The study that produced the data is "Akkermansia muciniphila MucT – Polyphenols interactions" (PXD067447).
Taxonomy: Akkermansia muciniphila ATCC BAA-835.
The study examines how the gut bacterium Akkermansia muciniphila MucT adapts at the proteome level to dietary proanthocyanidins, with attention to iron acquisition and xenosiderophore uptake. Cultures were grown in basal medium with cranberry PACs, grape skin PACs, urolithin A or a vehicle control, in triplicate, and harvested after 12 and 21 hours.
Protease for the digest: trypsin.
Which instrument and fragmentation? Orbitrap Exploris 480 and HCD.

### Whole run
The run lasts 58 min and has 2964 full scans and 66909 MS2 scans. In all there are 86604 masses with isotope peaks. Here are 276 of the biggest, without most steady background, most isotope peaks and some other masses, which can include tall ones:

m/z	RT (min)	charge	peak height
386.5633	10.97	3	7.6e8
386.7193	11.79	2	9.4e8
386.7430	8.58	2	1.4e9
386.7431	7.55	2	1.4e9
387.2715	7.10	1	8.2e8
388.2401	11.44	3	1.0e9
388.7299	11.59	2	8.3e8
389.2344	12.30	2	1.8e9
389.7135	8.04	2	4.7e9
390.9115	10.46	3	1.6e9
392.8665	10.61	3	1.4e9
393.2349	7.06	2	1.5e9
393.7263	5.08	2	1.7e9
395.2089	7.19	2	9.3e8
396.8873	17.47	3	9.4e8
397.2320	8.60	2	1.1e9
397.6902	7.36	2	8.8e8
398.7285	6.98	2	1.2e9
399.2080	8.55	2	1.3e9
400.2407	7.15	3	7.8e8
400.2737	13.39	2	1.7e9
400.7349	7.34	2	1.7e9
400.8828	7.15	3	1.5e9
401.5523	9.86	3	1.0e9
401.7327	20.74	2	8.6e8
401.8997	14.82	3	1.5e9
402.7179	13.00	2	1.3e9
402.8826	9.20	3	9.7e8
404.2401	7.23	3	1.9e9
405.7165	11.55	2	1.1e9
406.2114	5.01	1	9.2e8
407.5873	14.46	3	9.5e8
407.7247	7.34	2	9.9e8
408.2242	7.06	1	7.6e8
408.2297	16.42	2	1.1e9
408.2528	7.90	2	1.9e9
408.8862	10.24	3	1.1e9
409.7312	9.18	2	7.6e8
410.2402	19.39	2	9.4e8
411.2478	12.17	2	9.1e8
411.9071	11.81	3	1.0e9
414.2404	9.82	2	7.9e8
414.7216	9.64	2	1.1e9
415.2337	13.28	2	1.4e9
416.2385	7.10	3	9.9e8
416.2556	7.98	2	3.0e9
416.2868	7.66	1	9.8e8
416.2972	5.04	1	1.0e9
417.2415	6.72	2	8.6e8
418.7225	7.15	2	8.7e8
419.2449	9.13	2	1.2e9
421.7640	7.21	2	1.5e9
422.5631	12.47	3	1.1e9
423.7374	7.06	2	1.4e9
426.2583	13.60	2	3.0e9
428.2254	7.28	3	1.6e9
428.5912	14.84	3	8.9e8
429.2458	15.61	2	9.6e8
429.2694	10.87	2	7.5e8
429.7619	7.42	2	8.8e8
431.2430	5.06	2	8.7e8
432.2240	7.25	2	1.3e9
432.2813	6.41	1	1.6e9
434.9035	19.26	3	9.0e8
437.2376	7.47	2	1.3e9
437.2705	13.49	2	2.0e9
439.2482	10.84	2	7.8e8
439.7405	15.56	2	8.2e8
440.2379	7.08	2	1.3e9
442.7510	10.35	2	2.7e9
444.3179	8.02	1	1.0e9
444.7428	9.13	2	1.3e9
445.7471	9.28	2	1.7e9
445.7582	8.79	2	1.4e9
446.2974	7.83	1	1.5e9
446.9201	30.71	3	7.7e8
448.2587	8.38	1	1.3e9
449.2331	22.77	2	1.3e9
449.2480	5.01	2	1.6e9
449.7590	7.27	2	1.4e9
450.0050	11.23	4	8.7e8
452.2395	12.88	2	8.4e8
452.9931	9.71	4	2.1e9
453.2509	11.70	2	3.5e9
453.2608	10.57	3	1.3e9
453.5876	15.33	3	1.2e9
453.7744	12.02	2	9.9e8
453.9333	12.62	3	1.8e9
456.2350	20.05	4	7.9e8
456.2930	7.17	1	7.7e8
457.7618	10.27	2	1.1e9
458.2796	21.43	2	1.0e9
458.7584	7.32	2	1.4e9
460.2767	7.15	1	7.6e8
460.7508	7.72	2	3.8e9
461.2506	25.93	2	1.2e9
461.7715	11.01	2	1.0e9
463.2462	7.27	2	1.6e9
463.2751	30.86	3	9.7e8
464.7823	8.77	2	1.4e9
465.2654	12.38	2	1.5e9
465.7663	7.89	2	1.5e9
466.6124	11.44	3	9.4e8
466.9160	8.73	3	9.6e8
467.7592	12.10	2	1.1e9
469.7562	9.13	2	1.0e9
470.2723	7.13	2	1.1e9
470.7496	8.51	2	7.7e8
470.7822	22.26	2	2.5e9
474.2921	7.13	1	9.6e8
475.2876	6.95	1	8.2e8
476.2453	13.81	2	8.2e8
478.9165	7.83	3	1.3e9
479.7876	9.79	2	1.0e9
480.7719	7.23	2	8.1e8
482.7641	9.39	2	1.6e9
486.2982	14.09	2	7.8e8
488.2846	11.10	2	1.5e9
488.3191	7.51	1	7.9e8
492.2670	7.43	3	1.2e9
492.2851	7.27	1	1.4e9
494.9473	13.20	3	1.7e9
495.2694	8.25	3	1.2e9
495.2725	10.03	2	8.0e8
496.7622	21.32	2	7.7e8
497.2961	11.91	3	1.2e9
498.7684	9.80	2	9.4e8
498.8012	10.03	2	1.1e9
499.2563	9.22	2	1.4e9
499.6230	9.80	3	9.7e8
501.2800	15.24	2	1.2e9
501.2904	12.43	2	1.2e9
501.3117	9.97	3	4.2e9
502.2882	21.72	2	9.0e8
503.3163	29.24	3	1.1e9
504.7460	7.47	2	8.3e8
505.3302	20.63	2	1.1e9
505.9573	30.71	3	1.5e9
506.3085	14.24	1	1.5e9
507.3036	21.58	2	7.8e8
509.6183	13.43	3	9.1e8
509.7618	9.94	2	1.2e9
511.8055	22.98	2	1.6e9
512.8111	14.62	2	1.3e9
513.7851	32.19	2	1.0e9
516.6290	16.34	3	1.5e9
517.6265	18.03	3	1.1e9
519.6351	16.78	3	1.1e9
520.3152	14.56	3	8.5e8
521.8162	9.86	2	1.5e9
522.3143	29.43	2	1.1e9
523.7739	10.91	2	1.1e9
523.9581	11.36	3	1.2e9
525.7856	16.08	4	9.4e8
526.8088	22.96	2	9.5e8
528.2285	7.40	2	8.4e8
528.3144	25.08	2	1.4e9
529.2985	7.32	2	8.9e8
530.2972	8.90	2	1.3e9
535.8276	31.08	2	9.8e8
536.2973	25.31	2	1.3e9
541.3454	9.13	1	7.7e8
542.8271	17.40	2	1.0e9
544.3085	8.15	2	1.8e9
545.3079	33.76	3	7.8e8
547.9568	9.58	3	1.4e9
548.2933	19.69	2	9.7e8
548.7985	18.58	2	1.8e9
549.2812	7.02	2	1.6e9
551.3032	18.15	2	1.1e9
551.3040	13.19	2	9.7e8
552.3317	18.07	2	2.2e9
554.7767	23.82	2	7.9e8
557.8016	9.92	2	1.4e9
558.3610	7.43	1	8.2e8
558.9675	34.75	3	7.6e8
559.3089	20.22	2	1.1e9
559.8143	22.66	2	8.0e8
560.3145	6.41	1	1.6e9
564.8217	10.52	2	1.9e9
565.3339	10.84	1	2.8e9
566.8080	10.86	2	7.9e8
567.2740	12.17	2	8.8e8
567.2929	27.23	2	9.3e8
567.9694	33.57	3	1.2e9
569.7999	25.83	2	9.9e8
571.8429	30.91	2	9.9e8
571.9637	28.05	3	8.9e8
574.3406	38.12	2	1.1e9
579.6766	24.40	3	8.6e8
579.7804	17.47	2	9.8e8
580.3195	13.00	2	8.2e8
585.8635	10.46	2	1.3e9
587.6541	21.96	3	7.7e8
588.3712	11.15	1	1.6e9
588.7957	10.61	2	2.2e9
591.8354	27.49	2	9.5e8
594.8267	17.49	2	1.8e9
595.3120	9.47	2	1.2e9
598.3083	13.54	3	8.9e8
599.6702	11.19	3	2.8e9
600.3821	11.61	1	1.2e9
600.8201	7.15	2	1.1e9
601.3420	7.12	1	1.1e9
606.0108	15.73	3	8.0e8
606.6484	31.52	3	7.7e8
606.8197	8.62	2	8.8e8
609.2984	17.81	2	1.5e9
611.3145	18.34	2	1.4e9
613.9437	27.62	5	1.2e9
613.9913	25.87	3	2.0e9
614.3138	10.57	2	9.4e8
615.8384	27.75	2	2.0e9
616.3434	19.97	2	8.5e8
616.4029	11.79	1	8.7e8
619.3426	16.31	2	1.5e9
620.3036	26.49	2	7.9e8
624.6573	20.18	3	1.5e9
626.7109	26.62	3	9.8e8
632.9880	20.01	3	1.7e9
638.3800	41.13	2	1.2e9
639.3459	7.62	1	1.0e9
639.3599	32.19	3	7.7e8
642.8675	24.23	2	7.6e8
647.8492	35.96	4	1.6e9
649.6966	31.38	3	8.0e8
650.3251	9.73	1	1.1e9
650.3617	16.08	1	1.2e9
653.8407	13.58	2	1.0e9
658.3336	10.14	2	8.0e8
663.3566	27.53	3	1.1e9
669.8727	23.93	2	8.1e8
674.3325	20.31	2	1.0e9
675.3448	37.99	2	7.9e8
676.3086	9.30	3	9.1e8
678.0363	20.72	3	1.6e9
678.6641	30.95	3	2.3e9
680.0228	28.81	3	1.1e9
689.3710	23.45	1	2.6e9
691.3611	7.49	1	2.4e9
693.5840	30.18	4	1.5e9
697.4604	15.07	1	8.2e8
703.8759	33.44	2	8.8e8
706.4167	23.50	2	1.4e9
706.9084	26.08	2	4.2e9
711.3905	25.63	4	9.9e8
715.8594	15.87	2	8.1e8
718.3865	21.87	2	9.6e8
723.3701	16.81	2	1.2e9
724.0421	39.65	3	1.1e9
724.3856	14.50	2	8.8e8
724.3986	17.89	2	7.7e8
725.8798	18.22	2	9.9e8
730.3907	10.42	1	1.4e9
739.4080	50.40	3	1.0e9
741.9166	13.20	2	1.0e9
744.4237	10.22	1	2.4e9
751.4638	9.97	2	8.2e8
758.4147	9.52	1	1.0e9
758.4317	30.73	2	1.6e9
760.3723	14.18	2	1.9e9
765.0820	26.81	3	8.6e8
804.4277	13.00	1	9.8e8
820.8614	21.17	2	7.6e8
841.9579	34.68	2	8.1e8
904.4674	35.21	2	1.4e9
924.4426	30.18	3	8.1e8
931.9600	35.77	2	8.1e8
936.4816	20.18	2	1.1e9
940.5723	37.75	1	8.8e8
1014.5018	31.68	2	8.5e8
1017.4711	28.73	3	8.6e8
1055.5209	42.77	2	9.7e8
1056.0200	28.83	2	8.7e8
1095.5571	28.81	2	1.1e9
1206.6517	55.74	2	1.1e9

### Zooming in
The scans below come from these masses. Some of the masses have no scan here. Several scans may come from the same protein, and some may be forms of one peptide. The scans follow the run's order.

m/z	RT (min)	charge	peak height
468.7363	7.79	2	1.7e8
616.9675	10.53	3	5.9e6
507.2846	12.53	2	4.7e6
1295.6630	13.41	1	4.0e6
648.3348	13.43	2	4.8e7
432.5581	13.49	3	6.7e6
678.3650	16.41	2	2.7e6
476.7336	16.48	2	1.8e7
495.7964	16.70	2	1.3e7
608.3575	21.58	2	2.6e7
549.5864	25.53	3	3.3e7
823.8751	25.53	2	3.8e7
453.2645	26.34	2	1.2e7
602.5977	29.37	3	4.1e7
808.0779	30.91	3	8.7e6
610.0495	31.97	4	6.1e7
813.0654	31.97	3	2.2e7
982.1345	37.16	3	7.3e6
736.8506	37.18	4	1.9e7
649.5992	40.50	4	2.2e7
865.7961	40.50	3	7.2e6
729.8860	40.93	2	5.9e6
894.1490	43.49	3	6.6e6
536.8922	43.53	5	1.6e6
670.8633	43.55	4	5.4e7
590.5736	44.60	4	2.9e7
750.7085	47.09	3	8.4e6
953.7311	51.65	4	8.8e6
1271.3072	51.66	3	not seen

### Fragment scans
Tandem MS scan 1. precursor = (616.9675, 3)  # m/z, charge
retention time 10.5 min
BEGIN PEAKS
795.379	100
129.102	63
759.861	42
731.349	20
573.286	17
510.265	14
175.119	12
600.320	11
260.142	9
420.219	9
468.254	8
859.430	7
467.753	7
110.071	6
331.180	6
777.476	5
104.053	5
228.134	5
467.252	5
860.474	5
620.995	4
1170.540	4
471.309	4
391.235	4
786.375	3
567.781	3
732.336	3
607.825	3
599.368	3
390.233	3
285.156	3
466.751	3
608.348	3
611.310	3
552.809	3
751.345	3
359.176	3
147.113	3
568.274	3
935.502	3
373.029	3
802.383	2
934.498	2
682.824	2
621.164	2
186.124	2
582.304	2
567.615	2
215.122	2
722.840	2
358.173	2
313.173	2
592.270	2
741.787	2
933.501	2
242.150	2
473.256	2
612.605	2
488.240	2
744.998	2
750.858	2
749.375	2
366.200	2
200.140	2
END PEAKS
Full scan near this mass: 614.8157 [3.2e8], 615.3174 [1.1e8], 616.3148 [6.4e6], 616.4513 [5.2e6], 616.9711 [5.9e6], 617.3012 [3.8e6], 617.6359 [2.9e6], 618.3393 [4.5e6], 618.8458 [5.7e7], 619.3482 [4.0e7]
Candidate: MKAGPTEDSIARGDASSR
Probability: 99%
Protein: Peptidase C39-like domain-containing protein (Amuc_0690, B2UPZ2)
Peaks accounted for: y1+ (175.119) | y4+ (420.219) | y6+ (592.270) | y9++ (466.751) | y10++ (510.265) | y11++ (567.781) | y13++ (682.824) | y14++ (731.349) | y15++ (759.861) | y16++ (795.379) | y17++ (859.430) | y17+++ (573.286) | b2+ (260.142) | b3+ (331.180) | b7++ (358.173) | b15++ (750.858) | y8-NH3+ (802.383) | y14-NH3++ (722.840) | y15-NH3++ (751.345) | y16-H2O++ (786.375) | internal KA (200.140) | imm M (104.053)

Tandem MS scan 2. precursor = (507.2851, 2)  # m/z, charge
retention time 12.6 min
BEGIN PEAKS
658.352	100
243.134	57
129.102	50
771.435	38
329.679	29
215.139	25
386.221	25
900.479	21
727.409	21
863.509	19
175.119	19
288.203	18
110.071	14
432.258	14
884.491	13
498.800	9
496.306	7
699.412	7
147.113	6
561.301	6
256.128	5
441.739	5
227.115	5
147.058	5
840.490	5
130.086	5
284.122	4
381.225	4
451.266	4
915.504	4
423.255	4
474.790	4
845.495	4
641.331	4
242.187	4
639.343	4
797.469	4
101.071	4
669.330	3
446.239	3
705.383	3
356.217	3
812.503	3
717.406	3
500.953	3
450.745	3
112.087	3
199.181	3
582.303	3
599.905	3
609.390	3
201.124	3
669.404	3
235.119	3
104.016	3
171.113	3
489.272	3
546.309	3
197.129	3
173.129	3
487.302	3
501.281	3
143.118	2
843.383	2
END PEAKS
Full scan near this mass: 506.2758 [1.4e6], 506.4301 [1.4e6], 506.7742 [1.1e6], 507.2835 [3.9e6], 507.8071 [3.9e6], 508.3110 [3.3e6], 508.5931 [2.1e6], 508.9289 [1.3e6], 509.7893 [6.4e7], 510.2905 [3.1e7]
Candidate: IELPEKER
Probability: 99%
Protein: ExsB family protein (Amuc_1595, B2ULM8)
Peaks accounted for: y1+ (175.119) | y3+ (432.258) | y4+ (561.301) | y5+ (658.352) | y5++ (329.679) | y6+ (771.435) | y6++ (386.221) | y7+ (900.479) | y7++ (450.745) | b2+ (243.134) | b3+ (356.217) | y5-NH3+ (641.331) | y7-H2O++ (441.739) | a2+ (215.139) | imm R-NH3 (112.087)

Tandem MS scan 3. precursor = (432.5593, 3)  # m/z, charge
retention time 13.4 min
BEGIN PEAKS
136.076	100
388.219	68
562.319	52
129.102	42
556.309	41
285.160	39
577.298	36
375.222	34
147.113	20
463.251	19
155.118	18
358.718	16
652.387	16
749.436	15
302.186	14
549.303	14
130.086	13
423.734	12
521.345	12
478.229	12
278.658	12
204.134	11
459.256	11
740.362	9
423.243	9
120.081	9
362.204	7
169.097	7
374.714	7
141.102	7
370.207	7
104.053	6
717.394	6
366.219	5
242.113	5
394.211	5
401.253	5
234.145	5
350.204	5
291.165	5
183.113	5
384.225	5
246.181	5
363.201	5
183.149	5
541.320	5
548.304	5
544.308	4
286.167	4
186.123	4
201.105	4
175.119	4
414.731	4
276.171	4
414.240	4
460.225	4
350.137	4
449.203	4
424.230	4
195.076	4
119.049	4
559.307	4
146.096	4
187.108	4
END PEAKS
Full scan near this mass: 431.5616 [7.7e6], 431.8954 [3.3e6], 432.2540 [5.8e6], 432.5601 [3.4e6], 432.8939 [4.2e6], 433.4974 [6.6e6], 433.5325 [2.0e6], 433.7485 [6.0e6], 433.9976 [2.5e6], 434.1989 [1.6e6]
Candidate: KYADVYPAPGSK
Probability: 99%
Protein: Alanine--tRNA ligase (alaS, B2UKT4)
Peaks accounted for: y1+ (147.113) | y2+ (234.145) | y3+ (291.165) | y4+ (388.219) | y5+ (459.256) | y6+ (556.309) | y6++ (278.658) | b3+ (363.201) | b4+ (478.229) | b5+ (577.298) | b6+ (740.362) | y1-H2O+ (129.102) | y1-NH3+ (130.086) | y4-H2O+ (370.207) | a5+ (549.303) | internal PA-CO (141.102) | internal PA (169.097) | internal PGS (242.113) | internal YAD (350.137) | internal YADV (449.203) | imm Y (136.076)

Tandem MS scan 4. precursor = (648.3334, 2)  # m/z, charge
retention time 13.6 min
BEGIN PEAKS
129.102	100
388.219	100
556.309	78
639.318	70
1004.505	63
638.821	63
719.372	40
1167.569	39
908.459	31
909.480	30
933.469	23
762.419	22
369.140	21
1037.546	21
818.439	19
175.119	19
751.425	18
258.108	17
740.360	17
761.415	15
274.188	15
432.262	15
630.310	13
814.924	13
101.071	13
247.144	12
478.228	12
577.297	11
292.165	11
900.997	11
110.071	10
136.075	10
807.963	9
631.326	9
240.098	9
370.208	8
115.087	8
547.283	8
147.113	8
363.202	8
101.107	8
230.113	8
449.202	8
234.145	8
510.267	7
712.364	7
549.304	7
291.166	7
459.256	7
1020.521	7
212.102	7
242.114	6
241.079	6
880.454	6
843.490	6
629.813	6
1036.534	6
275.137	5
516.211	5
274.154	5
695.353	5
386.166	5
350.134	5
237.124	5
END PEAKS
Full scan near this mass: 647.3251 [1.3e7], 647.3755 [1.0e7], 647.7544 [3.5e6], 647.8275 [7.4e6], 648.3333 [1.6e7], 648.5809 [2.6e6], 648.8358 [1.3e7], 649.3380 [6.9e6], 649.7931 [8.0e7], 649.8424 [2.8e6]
The same neutral mass as scan 3, in a different charge state and at about the same time. The peaks in common include that scan's b5+, b6+, y1+, y2+, y3+, y4+, y5+ and y6+.
Candidate: KYADVYPAPGSK
Probability: 99%
Protein: Alanine--tRNA ligase (alaS, B2UKT4)
Peaks accounted for: y1+ (147.113) | y2+ (234.145) | y3+ (291.166) | y4+ (388.219) | y5+ (459.256) | y6+ (556.309) | y7+ (719.372) | y8+ (818.439) | y9+ (933.469) | y10+ (1004.505) | y11+ (1167.569) | b2+ (292.165) | b3+ (363.202) | b4+ (478.228) | b5+ (577.297) | b6+ (740.360) | b8+ (908.459) | y1-H2O+ (129.102) | y4-H2O+ (370.208) | b2-H2O+ (274.154) | b2-NH3+ (275.137) | a1+ (101.107) | a5+ (549.304) | a6+ (712.364) | a8+ (880.454) | internal PGS (242.114) | internal YAD (350.134) | internal YADV (449.202) | imm Y (136.075)

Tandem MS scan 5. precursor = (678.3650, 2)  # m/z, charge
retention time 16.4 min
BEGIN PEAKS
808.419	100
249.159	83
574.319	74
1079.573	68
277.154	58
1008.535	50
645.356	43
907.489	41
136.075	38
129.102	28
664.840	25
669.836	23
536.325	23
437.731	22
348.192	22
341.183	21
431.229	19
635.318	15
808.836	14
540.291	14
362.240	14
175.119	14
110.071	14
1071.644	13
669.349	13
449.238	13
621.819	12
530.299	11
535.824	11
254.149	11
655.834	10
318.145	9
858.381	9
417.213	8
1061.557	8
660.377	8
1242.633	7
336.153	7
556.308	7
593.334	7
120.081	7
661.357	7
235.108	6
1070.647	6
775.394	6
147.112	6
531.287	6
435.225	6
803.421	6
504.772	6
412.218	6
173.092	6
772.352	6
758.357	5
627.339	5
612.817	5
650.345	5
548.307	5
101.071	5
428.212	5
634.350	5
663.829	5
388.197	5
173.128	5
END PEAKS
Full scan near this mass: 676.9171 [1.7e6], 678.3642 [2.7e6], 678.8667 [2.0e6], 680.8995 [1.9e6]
Candidate: LYATVYAPDKSK
Probability: 99%
Protein: Alanine--tRNA ligase (alaS, B2UKT4)
Peaks accounted for: y1+ (147.112) | y3+ (362.240) | y5+ (574.319) | y6+ (645.356) | y7+ (808.419) | y8+ (907.489) | y9+ (1008.535) | y9++ (504.772) | y10+ (1079.573) | y10++ (540.291) | y11+ (1242.633) | y11++ (621.819) | b2+ (277.154) | b3+ (348.192) | b4+ (449.238) | b5+ (548.307) | y1-H2O+ (129.102) | y5-H2O+ (556.308) | y6-H2O+ (627.339) | y10-H2O+ (1061.557) | y10-H2O++ (531.287) | y11-H2O++ (612.817) | b4-H2O+ (431.229) | b5-H2O+ (530.299) | a2+ (249.159) | internal AT (173.092) | internal YA (235.108) | internal YAT-H2O (318.145) | internal YAT (336.153) | internal PDK (341.183) | internal APDK (412.218) | internal PDKS (428.212) | internal YATV (435.225) | imm Y (136.075)

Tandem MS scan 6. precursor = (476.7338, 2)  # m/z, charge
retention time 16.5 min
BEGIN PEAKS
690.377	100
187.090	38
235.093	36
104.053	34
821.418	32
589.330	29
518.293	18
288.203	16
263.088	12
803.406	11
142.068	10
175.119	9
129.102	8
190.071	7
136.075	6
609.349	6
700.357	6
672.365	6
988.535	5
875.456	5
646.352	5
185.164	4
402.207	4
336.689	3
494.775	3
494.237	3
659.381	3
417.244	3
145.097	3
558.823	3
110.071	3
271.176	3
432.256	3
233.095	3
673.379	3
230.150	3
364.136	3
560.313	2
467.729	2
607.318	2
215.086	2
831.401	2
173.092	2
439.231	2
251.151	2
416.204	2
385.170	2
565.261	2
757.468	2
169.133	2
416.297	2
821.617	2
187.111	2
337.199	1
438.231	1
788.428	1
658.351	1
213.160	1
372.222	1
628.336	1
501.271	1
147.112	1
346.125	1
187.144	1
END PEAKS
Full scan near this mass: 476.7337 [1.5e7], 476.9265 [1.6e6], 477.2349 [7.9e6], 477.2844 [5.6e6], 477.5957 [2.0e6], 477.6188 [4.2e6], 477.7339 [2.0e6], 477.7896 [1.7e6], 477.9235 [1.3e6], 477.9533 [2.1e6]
Candidate: MMTATEIR
Probability: 99%
Protein: Alanine--tRNA ligase (alaS, B2UKT4)
Peaks accounted for: y1+ (175.119) | y2+ (288.203) | y3+ (417.244) | y4+ (518.293) | y5+ (589.330) | y6+ (690.377) | y7+ (821.418) | b2+ (263.088) | b3+ (364.136) | y2-NH3+ (271.176) | y4-NH3+ (501.271) | y6-H2O+ (672.365) | y6-H2O++ (336.689) | y7-H2O+ (803.406) | y7-H2O++ (402.207) | b3-H2O+ (346.125) | a2+ (235.093) | prec-H2O++ (467.729) | internal TA-CO (145.097) | internal TA (173.092) | internal MT-H2O (215.086) | internal MT (233.095) | imm M (104.053)

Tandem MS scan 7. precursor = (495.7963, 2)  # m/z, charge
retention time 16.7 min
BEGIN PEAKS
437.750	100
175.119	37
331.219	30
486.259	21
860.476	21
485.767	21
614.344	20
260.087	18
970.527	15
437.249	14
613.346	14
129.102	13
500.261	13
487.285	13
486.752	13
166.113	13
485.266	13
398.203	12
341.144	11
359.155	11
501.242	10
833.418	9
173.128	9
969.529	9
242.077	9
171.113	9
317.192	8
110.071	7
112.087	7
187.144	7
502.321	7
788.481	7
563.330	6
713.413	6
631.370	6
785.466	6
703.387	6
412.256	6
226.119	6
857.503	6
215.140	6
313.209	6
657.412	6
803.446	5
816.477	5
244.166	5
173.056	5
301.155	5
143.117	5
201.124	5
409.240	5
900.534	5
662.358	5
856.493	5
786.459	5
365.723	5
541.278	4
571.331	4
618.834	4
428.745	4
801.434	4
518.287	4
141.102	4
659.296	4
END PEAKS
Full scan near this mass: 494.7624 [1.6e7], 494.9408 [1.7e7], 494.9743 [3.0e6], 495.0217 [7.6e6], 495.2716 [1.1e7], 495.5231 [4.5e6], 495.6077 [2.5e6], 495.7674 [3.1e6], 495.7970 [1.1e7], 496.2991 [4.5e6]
Candidate: IGTRFQIR
Probability: 95%
Protein: Peptidase C39-like domain-containing protein (Amuc_0690, B2UPZ2)
Peaks accounted for: y1+ (175.119) | y4+ (563.330) | b2+ (171.113) | b6+ (703.387) | b7+ (816.477) | y6-NH3+ (803.446) | y7-NH3+ (860.476) | a2+ (143.117) | a3+ (244.166) | a7+ (788.481) | prec-NH3++ (487.285) | imm R-NH3 (112.087)

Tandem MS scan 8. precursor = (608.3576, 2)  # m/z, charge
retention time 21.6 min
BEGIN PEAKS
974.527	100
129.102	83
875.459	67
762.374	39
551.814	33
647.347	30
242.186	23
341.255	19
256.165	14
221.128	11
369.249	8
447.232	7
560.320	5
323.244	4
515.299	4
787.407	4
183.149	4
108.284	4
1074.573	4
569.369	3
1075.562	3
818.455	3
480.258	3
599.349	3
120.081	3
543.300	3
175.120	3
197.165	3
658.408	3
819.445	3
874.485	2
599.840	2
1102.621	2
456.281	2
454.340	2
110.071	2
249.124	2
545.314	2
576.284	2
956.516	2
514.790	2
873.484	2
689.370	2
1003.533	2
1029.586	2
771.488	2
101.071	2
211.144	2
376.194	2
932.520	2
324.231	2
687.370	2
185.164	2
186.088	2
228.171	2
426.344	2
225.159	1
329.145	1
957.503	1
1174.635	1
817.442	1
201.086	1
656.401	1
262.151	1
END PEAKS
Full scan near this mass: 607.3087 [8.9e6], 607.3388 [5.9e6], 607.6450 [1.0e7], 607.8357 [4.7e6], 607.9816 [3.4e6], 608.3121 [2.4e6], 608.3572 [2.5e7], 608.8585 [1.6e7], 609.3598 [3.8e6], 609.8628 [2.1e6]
Candidate: IKVLDSLANSR
Probability: 99%
Protein: Peptidase C39-like domain-containing protein (Amuc_0690, B2UPZ2)
Peaks accounted for: y1+ (175.120) | y2+ (262.151) | y3+ (376.194) | y4+ (447.232) | y5+ (560.320) | y6+ (647.347) | y7+ (762.374) | y8+ (875.459) | y9+ (974.527) | y10+ (1102.621) | y10++ (551.814) | b2+ (242.186) | b3+ (341.255) | b4+ (454.340) | b5+ (569.369) | b6+ (656.401) | y9-H2O+ (956.516) | y9-NH3+ (957.503) | y10-NH3++ (543.300) | b2-NH3+ (225.159) | b3-H2O+ (323.244) | b3-NH3+ (324.231) | a4+ (426.344) | prec-H2O++ (599.349) | prec-NH3++ (599.840) | internal AN (186.088) | internal KV (228.171) | internal KVLD (456.281)

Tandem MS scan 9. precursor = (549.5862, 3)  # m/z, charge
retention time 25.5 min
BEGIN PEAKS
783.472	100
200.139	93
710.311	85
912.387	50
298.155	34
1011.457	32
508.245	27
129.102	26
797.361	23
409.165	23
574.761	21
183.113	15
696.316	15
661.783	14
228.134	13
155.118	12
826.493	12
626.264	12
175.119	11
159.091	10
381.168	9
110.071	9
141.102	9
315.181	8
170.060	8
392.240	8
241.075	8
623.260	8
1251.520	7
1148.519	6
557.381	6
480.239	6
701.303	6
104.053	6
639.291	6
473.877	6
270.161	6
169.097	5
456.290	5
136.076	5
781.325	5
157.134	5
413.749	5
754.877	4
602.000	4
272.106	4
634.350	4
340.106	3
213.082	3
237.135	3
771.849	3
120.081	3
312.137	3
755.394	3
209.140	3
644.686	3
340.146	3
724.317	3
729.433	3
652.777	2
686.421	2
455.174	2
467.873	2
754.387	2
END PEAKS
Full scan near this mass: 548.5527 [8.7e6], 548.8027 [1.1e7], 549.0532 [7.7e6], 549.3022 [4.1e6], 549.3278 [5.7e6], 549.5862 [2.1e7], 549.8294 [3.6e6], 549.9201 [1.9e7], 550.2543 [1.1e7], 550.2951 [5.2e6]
Candidate: NLPACHVDTGMGFER
Probability: 99%
Protein: Alanine--tRNA ligase (alaS, B2UKT4)
Peaks accounted for: y1+ (175.119) | y5+ (639.291) | y6+ (696.316) | y7+ (797.361) | y8+ (912.387) | y9+ (1011.457) | y10+ (1148.519) | y10++ (574.761) | y11+ (1251.520) | y11++ (626.264) | y12++ (661.783) | y13++ (710.311) | y13+++ (473.877) | b2+ (228.134) | y6-NH3++ (340.146) | y12-H2O++ (652.777) | y13-H2O++ (701.303) | a2+ (200.139) | internal PA-CO (141.102) | internal PA (169.097) | internal HV-CO (209.140) | internal CH-CO (213.082) | internal HV (237.135) | internal CH (241.075) | internal PAC (272.106) | internal PACH (409.165) | internal PACHVD (623.260) | imm M (104.053) | imm H (110.071) | imm F (120.081)

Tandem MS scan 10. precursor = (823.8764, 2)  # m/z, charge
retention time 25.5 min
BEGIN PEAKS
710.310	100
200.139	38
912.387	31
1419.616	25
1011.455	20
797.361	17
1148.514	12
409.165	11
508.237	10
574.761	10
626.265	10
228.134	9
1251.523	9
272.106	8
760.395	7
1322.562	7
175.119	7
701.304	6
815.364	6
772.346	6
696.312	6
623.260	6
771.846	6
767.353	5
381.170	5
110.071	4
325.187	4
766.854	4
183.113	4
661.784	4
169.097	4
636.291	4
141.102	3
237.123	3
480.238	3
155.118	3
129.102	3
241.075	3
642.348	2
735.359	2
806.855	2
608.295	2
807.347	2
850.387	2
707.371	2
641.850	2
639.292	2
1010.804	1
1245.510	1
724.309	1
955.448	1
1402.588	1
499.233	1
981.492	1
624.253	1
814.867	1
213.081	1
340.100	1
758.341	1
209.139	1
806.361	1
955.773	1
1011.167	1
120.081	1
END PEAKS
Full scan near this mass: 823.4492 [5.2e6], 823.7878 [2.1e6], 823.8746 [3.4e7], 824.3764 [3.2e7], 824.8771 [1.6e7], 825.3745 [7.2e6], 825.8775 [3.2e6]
The same neutral mass as scan 9, at another charge and at about the same time. Recurring here: scan 9's y8+, y9+, y10+, y10++, y11+, y11++, y12++ and y13++.
Candidate: NLPACHVDTGMGFER
Probability: 99%
Protein: Alanine--tRNA ligase (alaS, B2UKT4)
Peaks accounted for: y1+ (175.119) | y5+ (639.292) | y6+ (696.312) | y7+ (797.361) | y8+ (912.387) | y9+ (1011.455) | y10+ (1148.514) | y10++ (574.761) | y11+ (1251.523) | y11++ (626.265) | y12+ (1322.562) | y12++ (661.784) | y13+ (1419.616) | y13++ (710.310) | y14++ (766.854) | b2+ (228.134) | b3+ (325.187) | b5+ (499.233) | b6+ (636.291) | b7+ (735.359) | b8+ (850.387) | y13-NH3+ (1402.588) | y13-H2O++ (701.304) | y14-NH3++ (758.341) | a2+ (200.139) | a6+ (608.295) | prec-H2O++ (814.867) | prec-NH3++ (815.364) | internal PA-CO (141.102) | internal PA (169.097) | internal CH-CO (213.081) | internal CH (241.075) | internal PAC (272.106) | internal PACH (409.165) | internal PACHV (508.237) | internal PACHVD (623.260) | imm H (110.071) | imm F (120.081) | y14++ 13C (767.353)

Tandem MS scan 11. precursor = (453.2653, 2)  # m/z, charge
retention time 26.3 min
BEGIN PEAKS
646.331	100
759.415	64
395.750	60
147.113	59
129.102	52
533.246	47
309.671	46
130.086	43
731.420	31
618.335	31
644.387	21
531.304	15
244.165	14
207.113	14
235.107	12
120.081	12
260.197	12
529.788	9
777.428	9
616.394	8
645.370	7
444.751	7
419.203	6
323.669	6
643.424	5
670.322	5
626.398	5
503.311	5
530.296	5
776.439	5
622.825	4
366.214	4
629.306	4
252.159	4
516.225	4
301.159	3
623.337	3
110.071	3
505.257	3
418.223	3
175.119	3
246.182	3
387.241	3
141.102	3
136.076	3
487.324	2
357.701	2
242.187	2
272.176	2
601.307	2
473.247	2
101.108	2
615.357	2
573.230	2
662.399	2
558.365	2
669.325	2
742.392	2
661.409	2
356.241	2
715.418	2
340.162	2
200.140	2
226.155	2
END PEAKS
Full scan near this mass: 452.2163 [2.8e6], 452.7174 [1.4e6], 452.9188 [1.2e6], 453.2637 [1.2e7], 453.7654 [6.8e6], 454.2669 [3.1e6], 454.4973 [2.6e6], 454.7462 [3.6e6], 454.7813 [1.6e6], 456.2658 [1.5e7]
Candidate: DFRNLLK
Probability: 99%
Protein: Peptidase C39-like domain-containing protein (Amuc_0690, B2UPZ2)
Peaks accounted for: y1+ (147.113) | y2+ (260.197) | y4+ (487.324) | y4++ (244.165) | y5+ (643.424) | y6++ (395.750) | b3+ (419.203) | b4+ (533.246) | b5+ (646.331) | b5++ (323.669) | b6+ (759.415) | y1-H2O+ (129.102) | y1-NH3+ (130.086) | y2-H2O+ (242.187) | y5-NH3+ (626.398) | y6-NH3++ (387.241) | b4-NH3+ (516.225) | b5-NH3+ (629.306) | b6-NH3+ (742.392) | a2+ (235.107) | a5+ (618.335) | a6+ (731.420) | prec-NH3++ (444.751) | internal FRN (418.223) | internal FRNL (531.304) | imm K (101.108) | imm F (120.081)

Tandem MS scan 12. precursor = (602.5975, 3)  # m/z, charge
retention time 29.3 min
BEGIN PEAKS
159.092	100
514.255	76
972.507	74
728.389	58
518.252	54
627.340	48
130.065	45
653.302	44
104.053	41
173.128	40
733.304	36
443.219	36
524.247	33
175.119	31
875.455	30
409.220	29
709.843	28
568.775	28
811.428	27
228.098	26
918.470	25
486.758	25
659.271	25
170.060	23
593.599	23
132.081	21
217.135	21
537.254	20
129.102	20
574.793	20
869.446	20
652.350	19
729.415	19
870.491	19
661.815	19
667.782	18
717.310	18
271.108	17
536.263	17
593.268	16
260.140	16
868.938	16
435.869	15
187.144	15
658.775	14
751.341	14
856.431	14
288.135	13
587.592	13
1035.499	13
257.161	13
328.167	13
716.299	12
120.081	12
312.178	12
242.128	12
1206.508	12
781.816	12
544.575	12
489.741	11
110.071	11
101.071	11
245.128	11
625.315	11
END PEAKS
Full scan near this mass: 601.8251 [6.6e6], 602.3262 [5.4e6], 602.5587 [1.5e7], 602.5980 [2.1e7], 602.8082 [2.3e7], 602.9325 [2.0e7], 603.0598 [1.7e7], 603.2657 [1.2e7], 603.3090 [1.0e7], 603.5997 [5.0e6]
Candidate: ACSIM(+15.99)QCT(-18.01)NGFKDFSR
Probability: 20%
Also possible: ACS(-18.01)IM(+15.99)QCTNGFKDFSR, probability 15%
These differ only in where the modification sits.
Protein: Alanine--tRNA ligase (alaS, B2UKT4), if the peptide is right
Peaks accounted for (best match): y1+ (175.119) | y3+ (409.220) | y4+ (524.247) | y7+ (856.431) | y2-NH3+ (245.128) | y9-H2O+ (1035.499) | y9-H2O++ (518.252) | imm Q (101.071) | imm M (104.053) | imm F (120.081)

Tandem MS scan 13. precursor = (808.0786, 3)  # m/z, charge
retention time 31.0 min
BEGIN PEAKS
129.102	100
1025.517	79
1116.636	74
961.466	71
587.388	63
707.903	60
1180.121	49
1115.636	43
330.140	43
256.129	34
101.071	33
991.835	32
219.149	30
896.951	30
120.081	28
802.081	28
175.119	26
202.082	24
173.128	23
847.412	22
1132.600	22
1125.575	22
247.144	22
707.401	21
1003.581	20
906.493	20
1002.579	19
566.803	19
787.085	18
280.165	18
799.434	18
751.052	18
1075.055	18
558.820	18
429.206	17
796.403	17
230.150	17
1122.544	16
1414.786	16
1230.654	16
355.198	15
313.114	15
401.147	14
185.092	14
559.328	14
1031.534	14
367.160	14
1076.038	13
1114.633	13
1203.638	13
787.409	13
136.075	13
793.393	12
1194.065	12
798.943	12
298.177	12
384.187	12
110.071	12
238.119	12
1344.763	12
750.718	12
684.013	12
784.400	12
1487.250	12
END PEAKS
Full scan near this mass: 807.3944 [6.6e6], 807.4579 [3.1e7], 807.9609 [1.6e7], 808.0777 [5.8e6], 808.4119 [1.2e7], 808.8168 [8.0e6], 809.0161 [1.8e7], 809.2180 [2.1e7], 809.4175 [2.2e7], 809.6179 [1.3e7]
Candidate: ATTVKEVLNREEASFNETLDR
Probability: 90%
Protein: Alanine--tRNA ligase (alaS, B2UKT4)
Peaks accounted for: y1+ (175.119) | y14++ (847.412) | y15++ (896.951) | y16++ (961.466) | y17++ (1025.517) | y18++ (1075.055) | y19++ (1125.575) | y19+++ (750.718) | y20+++ (784.400) | b3-H2O+ (256.129) | b4-H2O+ (355.198) | prec-H2O+++ (802.081) | imm F (120.081) | y19+++ 13C (751.052)

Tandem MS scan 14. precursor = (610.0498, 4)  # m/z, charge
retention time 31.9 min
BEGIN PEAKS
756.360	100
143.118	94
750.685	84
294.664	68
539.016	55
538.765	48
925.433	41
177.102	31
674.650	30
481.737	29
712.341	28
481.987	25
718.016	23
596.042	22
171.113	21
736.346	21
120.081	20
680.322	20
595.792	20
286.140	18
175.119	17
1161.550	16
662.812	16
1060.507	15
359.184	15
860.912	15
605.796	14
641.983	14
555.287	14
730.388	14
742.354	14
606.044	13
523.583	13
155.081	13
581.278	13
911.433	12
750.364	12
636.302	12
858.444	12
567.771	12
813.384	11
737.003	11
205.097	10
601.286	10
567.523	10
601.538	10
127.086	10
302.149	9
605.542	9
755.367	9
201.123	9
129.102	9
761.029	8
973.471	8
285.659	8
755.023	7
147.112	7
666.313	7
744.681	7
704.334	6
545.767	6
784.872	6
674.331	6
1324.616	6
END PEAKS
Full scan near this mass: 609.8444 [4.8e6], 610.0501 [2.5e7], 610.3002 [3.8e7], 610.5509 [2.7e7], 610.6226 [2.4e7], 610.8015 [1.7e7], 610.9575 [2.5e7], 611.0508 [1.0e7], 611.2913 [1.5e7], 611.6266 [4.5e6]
Candidate: GLDIDMERFNRLMEEQRER
Probability: 99%
Protein: Alanine--tRNA ligase (alaS, B2UKT4)
Peaks accounted for: y1+ (175.119) | y4++ (294.664) | y5++ (359.184) | y8++ (545.767) | y12+++ (555.287) | y14+++ (641.983) | y15+++ (680.322) | y16+++ (718.016) | y16++++ (538.765) | y17+++ (756.360) | y17++++ (567.523) | y18++++ (595.792) | b2+ (171.113) | b3+ (286.140) | b11++ (674.331) | b14++ (860.912) | b15++ (925.433) | b18+++ (755.023) | y4-H2O++ (285.659) | a2+ (143.118) | prec-H2O++++ (605.542) | prec-NH3++++ (605.796) | imm F (120.081) | y16++++ 13C (539.016) | y17++++ 13C (567.771) | y18++++ 13C (596.042) | prec-NH3++++ 13C (606.044)
Looks chimeric with: GFGPFYTSDGAGEHFLK (3+), giving y1+ (147.112) | b2+ (205.097) | y6+ (730.388) | y8+ (858.444) | y9+ (973.471) | y10+ (1060.507) | y11+ (1161.550) | y12+ (1324.616)

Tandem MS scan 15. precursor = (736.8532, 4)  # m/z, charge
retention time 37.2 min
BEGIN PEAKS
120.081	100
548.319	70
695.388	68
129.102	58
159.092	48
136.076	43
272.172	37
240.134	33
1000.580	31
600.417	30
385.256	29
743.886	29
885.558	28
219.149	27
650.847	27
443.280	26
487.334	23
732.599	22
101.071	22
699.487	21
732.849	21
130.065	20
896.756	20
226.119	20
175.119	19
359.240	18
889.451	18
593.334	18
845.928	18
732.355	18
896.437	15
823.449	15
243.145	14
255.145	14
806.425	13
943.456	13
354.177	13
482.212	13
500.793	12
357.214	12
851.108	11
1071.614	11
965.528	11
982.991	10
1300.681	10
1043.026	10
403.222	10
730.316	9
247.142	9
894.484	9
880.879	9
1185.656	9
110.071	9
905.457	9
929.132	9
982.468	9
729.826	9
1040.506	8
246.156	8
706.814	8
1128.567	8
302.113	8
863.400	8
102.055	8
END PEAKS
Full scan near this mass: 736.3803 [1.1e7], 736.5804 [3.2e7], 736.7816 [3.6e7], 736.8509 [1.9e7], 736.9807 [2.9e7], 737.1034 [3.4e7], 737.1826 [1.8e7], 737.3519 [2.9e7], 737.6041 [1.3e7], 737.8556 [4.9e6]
Candidate: EKVENEHDWSGFWDNADGEVLKLAR
Probability: 99%
Protein: Peptidase C39-like domain-containing protein (Amuc_0690, B2UPZ2)
Peaks accounted for: y1+ (175.119) | y2+ (246.156) | y3+ (359.240) | y4+ (487.334) | y5+ (600.417) | y6+ (699.487) | y8+ (885.558) | y8++ (443.280) | y9+ (1000.580) | y9++ (500.793) | y10+ (1071.614) | y11+ (1185.656) | y11++ (593.334) | y12+ (1300.681) | y12++ (650.847) | y13++ (743.886) | y15++ (845.928) | y16++ (889.451) | y22+++ (863.400) | b3+ (357.214) | b12++ (729.826) | b2-H2O+ (240.134) | b8-H2O++ (482.212) | a1+ (102.055) | prec-H2O++++ (732.355) | prec-NH3++++ (732.599) | internal DW (302.113) | imm H (110.071) | imm F (120.081) | imm W (159.092) | prec-NH3++++ 13C (732.849)
Looks chimeric with: FVNKGWNESELNRFYKAPQQLYAAQFYIPR (5+), giving b2+ (247.142) | y2+ (272.172) | y3+ (385.256) | y4+ (548.319) | y5+ (695.388) | y6+ (823.449) | y7+ (894.484)

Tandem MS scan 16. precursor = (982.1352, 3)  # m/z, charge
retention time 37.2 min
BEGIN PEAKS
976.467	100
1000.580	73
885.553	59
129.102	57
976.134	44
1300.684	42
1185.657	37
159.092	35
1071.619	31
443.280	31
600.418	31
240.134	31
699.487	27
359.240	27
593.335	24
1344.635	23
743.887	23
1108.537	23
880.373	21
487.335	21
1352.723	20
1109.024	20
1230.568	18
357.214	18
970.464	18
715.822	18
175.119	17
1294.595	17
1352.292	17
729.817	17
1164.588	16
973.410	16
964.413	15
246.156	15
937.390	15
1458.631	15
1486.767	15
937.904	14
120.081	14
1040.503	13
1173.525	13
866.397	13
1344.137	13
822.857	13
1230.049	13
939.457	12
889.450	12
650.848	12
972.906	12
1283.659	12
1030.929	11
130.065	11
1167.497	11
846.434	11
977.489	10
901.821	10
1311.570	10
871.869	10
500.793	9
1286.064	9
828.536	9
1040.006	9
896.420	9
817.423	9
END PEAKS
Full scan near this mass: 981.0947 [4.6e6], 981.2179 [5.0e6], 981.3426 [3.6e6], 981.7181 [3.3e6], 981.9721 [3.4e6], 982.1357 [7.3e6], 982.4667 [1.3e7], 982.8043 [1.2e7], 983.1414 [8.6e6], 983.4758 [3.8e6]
Same neutral mass as scan 15, in a different charge state and at about the same time. Shared peaks include scan 15's y9++, y10+, y11+, y11++, y12+, y12++, y13++ and y16++.
Candidate: EKVENEHDWSGFWDNADGEVLKLAR
Probability: 98%
Protein: Peptidase C39-like domain-containing protein (Amuc_0690, B2UPZ2)
Peaks accounted for: y1+ (175.119) | y2+ (246.156) | y3+ (359.240) | y4+ (487.335) | y5+ (600.418) | y6+ (699.487) | y7+ (828.536) | y8+ (885.553) | y8++ (443.280) | y9+ (1000.580) | y9++ (500.793) | y10+ (1071.619) | y11+ (1185.657) | y11++ (593.335) | y12+ (1300.684) | y12++ (650.848) | y13+ (1486.767) | y13++ (743.887) | y14++ (817.423) | y16++ (889.450) | y18++ (1040.006) | y19++ (1108.537) | y22++ (1294.595) | y23++ (1344.137) | y23+++ (896.420) | b3+ (357.214) | b7+ (866.397) | b9+ (1167.497) | b11+ (1311.570) | b12+ (1458.631) | b12++ (729.817) | b13++ (822.857) | b14++ (880.373) | b15++ (937.390) | b16++ (972.906) | y12-NH3+ (1283.659) | b2-H2O+ (240.134) | b8-NH3+ (964.413) | b14-NH3++ (871.869) | prec-H2O+++ (976.134) | prec-NH3+++ (976.467) | imm F (120.081) | imm W (159.092) | b16++ 13C (973.410) | y18++ 13C (1040.503) | y23++ 13C (1344.635)

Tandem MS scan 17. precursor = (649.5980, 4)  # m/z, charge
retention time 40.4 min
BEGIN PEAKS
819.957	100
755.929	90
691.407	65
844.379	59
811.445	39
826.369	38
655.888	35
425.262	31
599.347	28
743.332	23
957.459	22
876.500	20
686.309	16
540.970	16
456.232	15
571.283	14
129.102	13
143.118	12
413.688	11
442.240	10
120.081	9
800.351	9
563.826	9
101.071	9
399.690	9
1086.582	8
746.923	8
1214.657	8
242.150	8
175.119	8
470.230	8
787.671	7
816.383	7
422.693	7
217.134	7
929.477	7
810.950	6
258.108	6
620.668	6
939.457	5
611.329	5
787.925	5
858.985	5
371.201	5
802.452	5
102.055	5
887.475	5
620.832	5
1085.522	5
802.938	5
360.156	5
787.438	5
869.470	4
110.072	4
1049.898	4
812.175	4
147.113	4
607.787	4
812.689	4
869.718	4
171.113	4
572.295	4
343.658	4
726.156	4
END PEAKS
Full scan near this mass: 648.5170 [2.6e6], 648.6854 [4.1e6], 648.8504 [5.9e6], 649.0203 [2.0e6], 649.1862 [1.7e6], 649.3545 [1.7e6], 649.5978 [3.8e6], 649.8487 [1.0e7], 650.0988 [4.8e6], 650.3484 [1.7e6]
Candidate: RVDAEDGTLQEAIAFRVIADHLR
Probability: 99%
Protein: Alanine--tRNA ligase (alaS, B2UKT4)
Peaks accounted for: y1+ (175.119) | y3+ (425.262) | y5+ (611.329) | y9++ (563.826) | y10++ (599.347) | y11++ (655.888) | y12++ (691.407) | y13++ (755.929) | y14++ (819.957) | y15++ (876.500) | b3+ (371.201) | b4+ (442.240) | b5+ (571.283) | b6+ (686.309) | b6++ (343.658) | b7+ (743.332) | b8+ (844.379) | b8++ (422.693) | b9+ (957.459) | b10+ (1085.522) | b11++ (607.787) | y13-H2O++ (746.923) | y14-H2O++ (810.950) | y14-NH3++ (811.445) | b2-NH3++ (120.081) | b8-H2O+ (826.369) | b8-H2O++ (413.688) | b9-H2O+ (939.457) | b9-H2O++ (470.230) | a8+ (816.383) | internal LQ (242.150) | internal QE (258.108) | imm Q (101.071) | imm E (102.055) | imm H (110.072)

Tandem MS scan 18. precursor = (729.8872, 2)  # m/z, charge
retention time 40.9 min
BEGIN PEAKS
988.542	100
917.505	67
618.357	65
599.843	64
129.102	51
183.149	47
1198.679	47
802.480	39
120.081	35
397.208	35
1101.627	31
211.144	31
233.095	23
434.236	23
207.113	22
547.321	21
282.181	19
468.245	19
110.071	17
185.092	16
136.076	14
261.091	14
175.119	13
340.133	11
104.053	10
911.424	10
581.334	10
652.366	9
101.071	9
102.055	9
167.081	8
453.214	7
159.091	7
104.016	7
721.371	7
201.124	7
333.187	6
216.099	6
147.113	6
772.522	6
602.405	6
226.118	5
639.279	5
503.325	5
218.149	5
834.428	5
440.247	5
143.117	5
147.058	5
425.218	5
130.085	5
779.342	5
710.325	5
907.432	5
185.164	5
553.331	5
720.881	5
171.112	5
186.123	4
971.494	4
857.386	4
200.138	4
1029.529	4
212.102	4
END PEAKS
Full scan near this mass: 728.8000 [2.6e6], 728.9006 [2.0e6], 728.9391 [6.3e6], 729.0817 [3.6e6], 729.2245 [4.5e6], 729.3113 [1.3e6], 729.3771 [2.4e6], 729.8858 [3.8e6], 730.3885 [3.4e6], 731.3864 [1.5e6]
Candidate: EMPLADAIAITTGR
Probability: 99%
Protein: Peptidase C39-like domain-containing protein (Amuc_0690, B2UPZ2)
Peaks accounted for: y1+ (175.119) | y3+ (333.187) | y4+ (434.236) | y5+ (547.321) | y6+ (618.357) | y8+ (802.480) | y9+ (917.505) | y10+ (988.542) | y11+ (1101.627) | y12+ (1198.679) | y12++ (599.843) | b2+ (261.091) | b3-H2O+ (340.133) | b4-H2O+ (453.214) | b6-H2O+ (639.279) | b7-H2O+ (710.325) | a1+ (102.055) | a2+ (233.095) | prec-H2O++ (720.881) | prec-NH3++ (721.371) | internal PL-CO (183.149) | internal PL (211.144) | internal PLA (282.181) | internal PLAD (397.208) | internal PLADA (468.245) | internal PLADAI (581.334) | imm M (104.053)

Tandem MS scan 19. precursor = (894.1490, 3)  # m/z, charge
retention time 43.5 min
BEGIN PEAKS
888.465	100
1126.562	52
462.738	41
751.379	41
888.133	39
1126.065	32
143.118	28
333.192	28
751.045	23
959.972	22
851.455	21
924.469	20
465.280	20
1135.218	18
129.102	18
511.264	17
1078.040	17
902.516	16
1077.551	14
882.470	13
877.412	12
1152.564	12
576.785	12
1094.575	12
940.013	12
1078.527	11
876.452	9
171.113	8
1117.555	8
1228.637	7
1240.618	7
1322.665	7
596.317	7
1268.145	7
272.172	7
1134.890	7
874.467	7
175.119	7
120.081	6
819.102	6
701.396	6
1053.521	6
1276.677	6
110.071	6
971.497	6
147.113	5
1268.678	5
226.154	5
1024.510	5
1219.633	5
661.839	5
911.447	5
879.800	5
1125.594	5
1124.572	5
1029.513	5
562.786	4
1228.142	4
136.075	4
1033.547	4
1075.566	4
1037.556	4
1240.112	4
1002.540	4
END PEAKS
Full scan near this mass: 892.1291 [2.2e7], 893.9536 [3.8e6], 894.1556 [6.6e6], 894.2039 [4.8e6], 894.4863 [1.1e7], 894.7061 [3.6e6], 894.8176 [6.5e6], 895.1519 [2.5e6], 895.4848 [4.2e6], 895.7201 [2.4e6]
Candidate: KPSNYATDVFRPLFDRLEVLSGR
Probability: 90%
Protein: Alanine--tRNA ligase (alaS, B2UKT4)
Peaks accounted for: y1+ (175.119) | y8++ (465.280) | y10++ (596.317) | y12++ (701.396) | y15++ (902.516) | y21++ (1228.142) | y21+++ (819.102) | y22++ (1276.677) | b2+ (226.154) | b8+ (877.412) | b15++ (876.452) | b18++ (1075.566) | y18-NH3++ (1037.556) | y21-NH3++ (1219.633) | y22-NH3++ (1268.145) | b17-NH3++ (1002.540) | prec-H2O+++ (888.133) | prec-NH3+++ (888.465) | imm F (120.081) | imm Y (136.075) | y21++ 13C (1228.637)

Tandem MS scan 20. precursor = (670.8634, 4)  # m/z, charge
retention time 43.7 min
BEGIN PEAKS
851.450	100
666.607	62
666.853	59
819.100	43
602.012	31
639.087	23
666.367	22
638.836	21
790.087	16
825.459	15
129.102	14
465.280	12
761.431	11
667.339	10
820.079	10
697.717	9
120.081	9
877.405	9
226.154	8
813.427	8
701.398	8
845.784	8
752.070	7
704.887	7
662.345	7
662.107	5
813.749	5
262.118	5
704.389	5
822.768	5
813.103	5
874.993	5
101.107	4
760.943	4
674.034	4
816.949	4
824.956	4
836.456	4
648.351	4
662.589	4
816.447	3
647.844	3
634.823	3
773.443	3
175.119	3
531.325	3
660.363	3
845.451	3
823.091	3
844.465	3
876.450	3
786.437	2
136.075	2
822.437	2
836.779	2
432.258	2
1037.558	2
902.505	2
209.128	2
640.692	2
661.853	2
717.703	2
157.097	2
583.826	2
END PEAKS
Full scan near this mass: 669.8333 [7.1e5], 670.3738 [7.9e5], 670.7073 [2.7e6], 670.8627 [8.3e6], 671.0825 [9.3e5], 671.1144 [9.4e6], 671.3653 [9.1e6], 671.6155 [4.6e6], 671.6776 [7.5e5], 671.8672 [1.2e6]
Same neutral mass as scan 19, at another charge and at about the same time. Recurring here: scan 19's b2+, b8+, b15++, y1+, y8++, y12++, y15++ and y21+++.
Candidate: KPSNYATDVFRPLFDRLEVLSGR
Probability: 99%
Protein: Alanine--tRNA ligase (alaS, B2UKT4)
Peaks accounted for: y1+ (175.119) | y4+ (432.258) | y5+ (531.325) | y6+ (660.363) | y7+ (773.443) | y8++ (465.280) | y12++ (701.398) | y15++ (902.505) | y15+++ (602.012) | y17+++ (674.034) | y18+++ (697.717) | y19+++ (752.070) | y20+++ (790.087) | y21+++ (819.100) | y22+++ (851.450) | y22++++ (638.836) | b2+ (226.154) | b3++ (157.097) | b8+ (877.405) | b15++ (876.450) | y14-NH3++ (844.465) | y18-NH3++ (1037.558) | b2-NH3+ (209.128) | a1+ (101.107) | prec-H2O++++ (666.367) | prec-NH3++++ (666.607) | imm F (120.081) | imm Y (136.075) | y22++++ 13C (639.087) | prec-NH3++++ 13C (666.853)

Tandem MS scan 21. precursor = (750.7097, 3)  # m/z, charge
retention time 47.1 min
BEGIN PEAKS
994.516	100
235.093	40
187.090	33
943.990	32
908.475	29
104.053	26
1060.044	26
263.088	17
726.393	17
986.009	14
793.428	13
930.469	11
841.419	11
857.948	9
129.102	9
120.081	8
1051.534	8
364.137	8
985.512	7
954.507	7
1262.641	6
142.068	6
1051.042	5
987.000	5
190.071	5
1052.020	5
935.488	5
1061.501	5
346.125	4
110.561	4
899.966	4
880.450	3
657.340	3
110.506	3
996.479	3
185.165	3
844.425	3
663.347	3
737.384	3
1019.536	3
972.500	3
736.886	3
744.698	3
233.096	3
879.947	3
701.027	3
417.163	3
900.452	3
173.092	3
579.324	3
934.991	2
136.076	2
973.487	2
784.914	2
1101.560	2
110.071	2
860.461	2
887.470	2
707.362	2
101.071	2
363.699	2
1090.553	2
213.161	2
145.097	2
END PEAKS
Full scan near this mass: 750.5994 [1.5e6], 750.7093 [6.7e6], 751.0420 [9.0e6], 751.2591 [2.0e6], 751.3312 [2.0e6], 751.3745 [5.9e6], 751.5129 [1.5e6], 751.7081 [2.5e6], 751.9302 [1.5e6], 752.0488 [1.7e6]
Candidate: MMTATEIRQSFLDFFREK
Probability: 99%
Protein: Alanine--tRNA ligase (alaS, B2UKT4)
Peaks accounted for: y4+ (579.324) | y5+ (726.393) | y5++ (363.699) | y6+ (841.419) | y7+ (954.507) | y11++ (736.886) | y12++ (793.428) | y13++ (857.948) | y14++ (908.475) | y15++ (943.990) | y16++ (994.516) | y16+++ (663.347) | y17++ (1060.044) | b2+ (263.088) | b3+ (364.137) | y1-H2O+ (129.102) | y12-NH3++ (784.914) | y14-NH3++ (899.966) | y15-H2O++ (934.991) | y16-H2O++ (985.512) | y16-NH3++ (986.009) | b3-H2O+ (346.125) | b4-H2O+ (417.163) | a2+ (235.093) | prec-H2O+++ (744.698) | internal TA-CO (145.097) | internal TA (173.092) | internal MT (233.096) | imm Q (101.071) | imm M (104.053) | imm F (120.081) | y11++ 13C (737.384) | y15-H2O++ 13C (935.488)

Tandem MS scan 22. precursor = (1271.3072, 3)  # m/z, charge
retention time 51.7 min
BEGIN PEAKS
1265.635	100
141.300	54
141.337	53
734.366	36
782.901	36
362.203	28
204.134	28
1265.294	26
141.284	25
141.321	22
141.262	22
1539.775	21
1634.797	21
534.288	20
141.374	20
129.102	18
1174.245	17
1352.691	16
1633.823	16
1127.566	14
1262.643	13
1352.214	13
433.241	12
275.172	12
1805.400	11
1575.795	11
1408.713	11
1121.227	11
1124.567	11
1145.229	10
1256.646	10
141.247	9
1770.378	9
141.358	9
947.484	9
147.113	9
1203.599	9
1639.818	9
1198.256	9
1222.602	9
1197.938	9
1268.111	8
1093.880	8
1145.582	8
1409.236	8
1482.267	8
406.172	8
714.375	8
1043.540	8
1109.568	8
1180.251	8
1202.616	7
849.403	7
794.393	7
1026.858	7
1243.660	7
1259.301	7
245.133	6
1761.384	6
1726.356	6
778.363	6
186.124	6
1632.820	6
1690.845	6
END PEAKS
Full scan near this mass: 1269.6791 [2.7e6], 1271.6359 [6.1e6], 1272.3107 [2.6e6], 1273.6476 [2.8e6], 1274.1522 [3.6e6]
Candidate: ATTVKEVLNREEASFNETLDRGLELFDAETASAGK
Probability: 90%
Protein: Alanine--tRNA ligase (alaS, B2UKT4)
Peaks accounted for: y1+ (147.113) | y2+ (204.134) | y3+ (275.172) | y4+ (362.203) | y5+ (433.241) | y6+ (534.288) | y8+ (734.366) | y9+ (849.403) | y11+ (1109.568) | y14+ (1408.713) | y15++ (782.901) | y18++ (947.484) | b20++ (1124.567) | b21++ (1202.616) | b26++ (1482.267) | b27++ (1539.775) | b29++ (1639.818) | y1-H2O+ (129.102) | y2-H2O+ (186.124) | y32-NH3++ (1761.384) | b22-NH3++ (1222.602) | prec-H2O+++ (1265.294) | prec-NH3+++ (1265.635)

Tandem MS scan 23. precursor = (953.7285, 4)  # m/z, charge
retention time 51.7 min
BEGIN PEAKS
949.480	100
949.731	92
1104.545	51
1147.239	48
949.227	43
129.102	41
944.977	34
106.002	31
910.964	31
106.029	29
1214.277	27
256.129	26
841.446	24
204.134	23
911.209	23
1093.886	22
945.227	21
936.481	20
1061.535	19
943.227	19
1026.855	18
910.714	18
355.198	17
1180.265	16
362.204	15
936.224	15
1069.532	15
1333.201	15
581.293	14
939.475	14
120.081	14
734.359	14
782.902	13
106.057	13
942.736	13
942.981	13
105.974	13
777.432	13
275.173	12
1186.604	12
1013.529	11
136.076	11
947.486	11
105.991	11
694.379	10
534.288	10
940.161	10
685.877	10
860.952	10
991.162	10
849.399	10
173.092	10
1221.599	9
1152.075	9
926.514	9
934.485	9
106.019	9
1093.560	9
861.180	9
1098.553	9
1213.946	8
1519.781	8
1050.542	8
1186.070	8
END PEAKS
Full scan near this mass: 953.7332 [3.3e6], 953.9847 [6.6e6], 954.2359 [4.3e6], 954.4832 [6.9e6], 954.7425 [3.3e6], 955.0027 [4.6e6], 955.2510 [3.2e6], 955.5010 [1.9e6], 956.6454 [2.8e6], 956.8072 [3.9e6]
The same neutral mass as scan 22, at another charge and at about the same time. Shared peaks include that scan's y2+, y3+, y4+, y6+, y9+, y15++ and y18++.
Candidate: ATTVKEVLNREEASFNETLDRGLELFDAETASAGK
Probability: 99%
Protein: Alanine--tRNA ligase (alaS, B2UKT4)
Peaks accounted for: y2+ (204.134) | y3+ (275.173) | y4+ (362.204) | y6+ (534.288) | y9+ (849.399) | y15++ (782.902) | y18++ (947.486) | y22++ (1186.070) | y23++ (1221.599) | y29+++ (1061.535) | y30+++ (1104.545) | y31+++ (1147.239) | y32+++ (1180.265) | y33+++ (1213.946) | y33++++ (910.714) | b2+ (173.092) | b12++ (685.877) | b27+++ (1026.855) | b28+++ (1050.542) | b29+++ (1093.560) | y1-H2O+ (129.102) | b3-H2O+ (256.129) | b4-H2O+ (355.198) | prec-H2O++++ (949.227) | prec-NH3++++ (949.480) | imm F (120.081) | y33++++ 13C (910.964) | y33++++ 13C2 (911.209) | prec-NH3++++ 13C (949.731) | b29+++ 13C (1093.886) | y33+++ 13C (1214.277)

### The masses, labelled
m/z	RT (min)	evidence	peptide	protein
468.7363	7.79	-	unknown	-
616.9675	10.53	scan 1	MKAGPTEDSIARGDASSR	Peptidase C39-like domain-containing protein (B2UPZ2)
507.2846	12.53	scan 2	IELPEKER	ExsB family protein (B2ULM8)
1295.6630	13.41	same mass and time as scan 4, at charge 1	KYADVYPAPGSK	alaS
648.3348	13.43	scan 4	KYADVYPAPGSK	alaS
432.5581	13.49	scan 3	KYADVYPAPGSK	alaS
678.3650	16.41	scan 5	LYATVYAPDKSK	alaS
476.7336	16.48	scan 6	MMTATEIR	alaS
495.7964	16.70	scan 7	IGTRFQIR	Peptidase C39-like domain-containing protein (B2UPZ2)
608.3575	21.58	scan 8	IKVLDSLANSR	Peptidase C39-like domain-containing protein (B2UPZ2)
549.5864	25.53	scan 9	NLPACHVDTGMGFER	alaS
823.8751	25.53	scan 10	NLPACHVDTGMGFER	alaS
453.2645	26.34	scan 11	DFRNLLK	Peptidase C39-like domain-containing protein (B2UPZ2)
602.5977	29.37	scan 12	ACSIM(+15.99)QCT(-18.01)NGFKDFSR (only a guess)	alaS, if the peptide is right
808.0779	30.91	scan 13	ATTVKEVLNREEASFNETLDR	alaS
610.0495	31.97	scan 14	GLDIDMERFNRLMEEQRER	alaS
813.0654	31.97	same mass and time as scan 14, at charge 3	GLDIDMERFNRLMEEQRER	alaS
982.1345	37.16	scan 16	EKVENEHDWSGFWDNADGEVLKLAR	Peptidase C39-like domain-containing protein (B2UPZ2)
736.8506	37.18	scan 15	EKVENEHDWSGFWDNADGEVLKLAR	Peptidase C39-like domain-containing protein (B2UPZ2)
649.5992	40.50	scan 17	RVDAEDGTLQEAIAFRVIADHLR	alaS
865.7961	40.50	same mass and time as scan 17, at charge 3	RVDAEDGTLQEAIAFRVIADHLR	alaS
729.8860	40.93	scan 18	EMPLADAIAITTGR	Peptidase C39-like domain-containing protein (B2UPZ2)
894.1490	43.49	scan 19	KPSNYATDVFRPLFDRLEVLSGR	alaS
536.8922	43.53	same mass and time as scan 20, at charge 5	KPSNYATDVFRPLFDRLEVLSGR	alaS
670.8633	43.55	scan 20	KPSNYATDVFRPLFDRLEVLSGR	alaS
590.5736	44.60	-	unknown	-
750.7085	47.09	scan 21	MMTATEIRQSFLDFFREK	alaS
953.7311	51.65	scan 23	ATTVKEVLNREEASFNETLDRGLELFDAETASAGK	alaS
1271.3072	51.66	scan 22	ATTVKEVLNREEASFNETLDRGLELFDAETASAGK	alaS

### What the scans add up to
- Scans 1, 7, 8, 11, 15, 16 and 18: 6 peptides of Peptidase C39-like domain-containing protein (Amuc_0690, B2UPZ2). These scans cover residues 175-192, 271-296, 308-332 and 406-419 of its 426 residues.
- Scans 3, 4, 5, 6, 9, 10, 13, 14, 17, 19, 20, 21, 22 and 23: 10 peptides of Alanine--tRNA ligase (alaS, B2UKT4). These scans cover residues 1-18, 126-137, 233-247, 264-321, 385-419 and 447-465 of its 942 residues. Scan 12 may belong here too.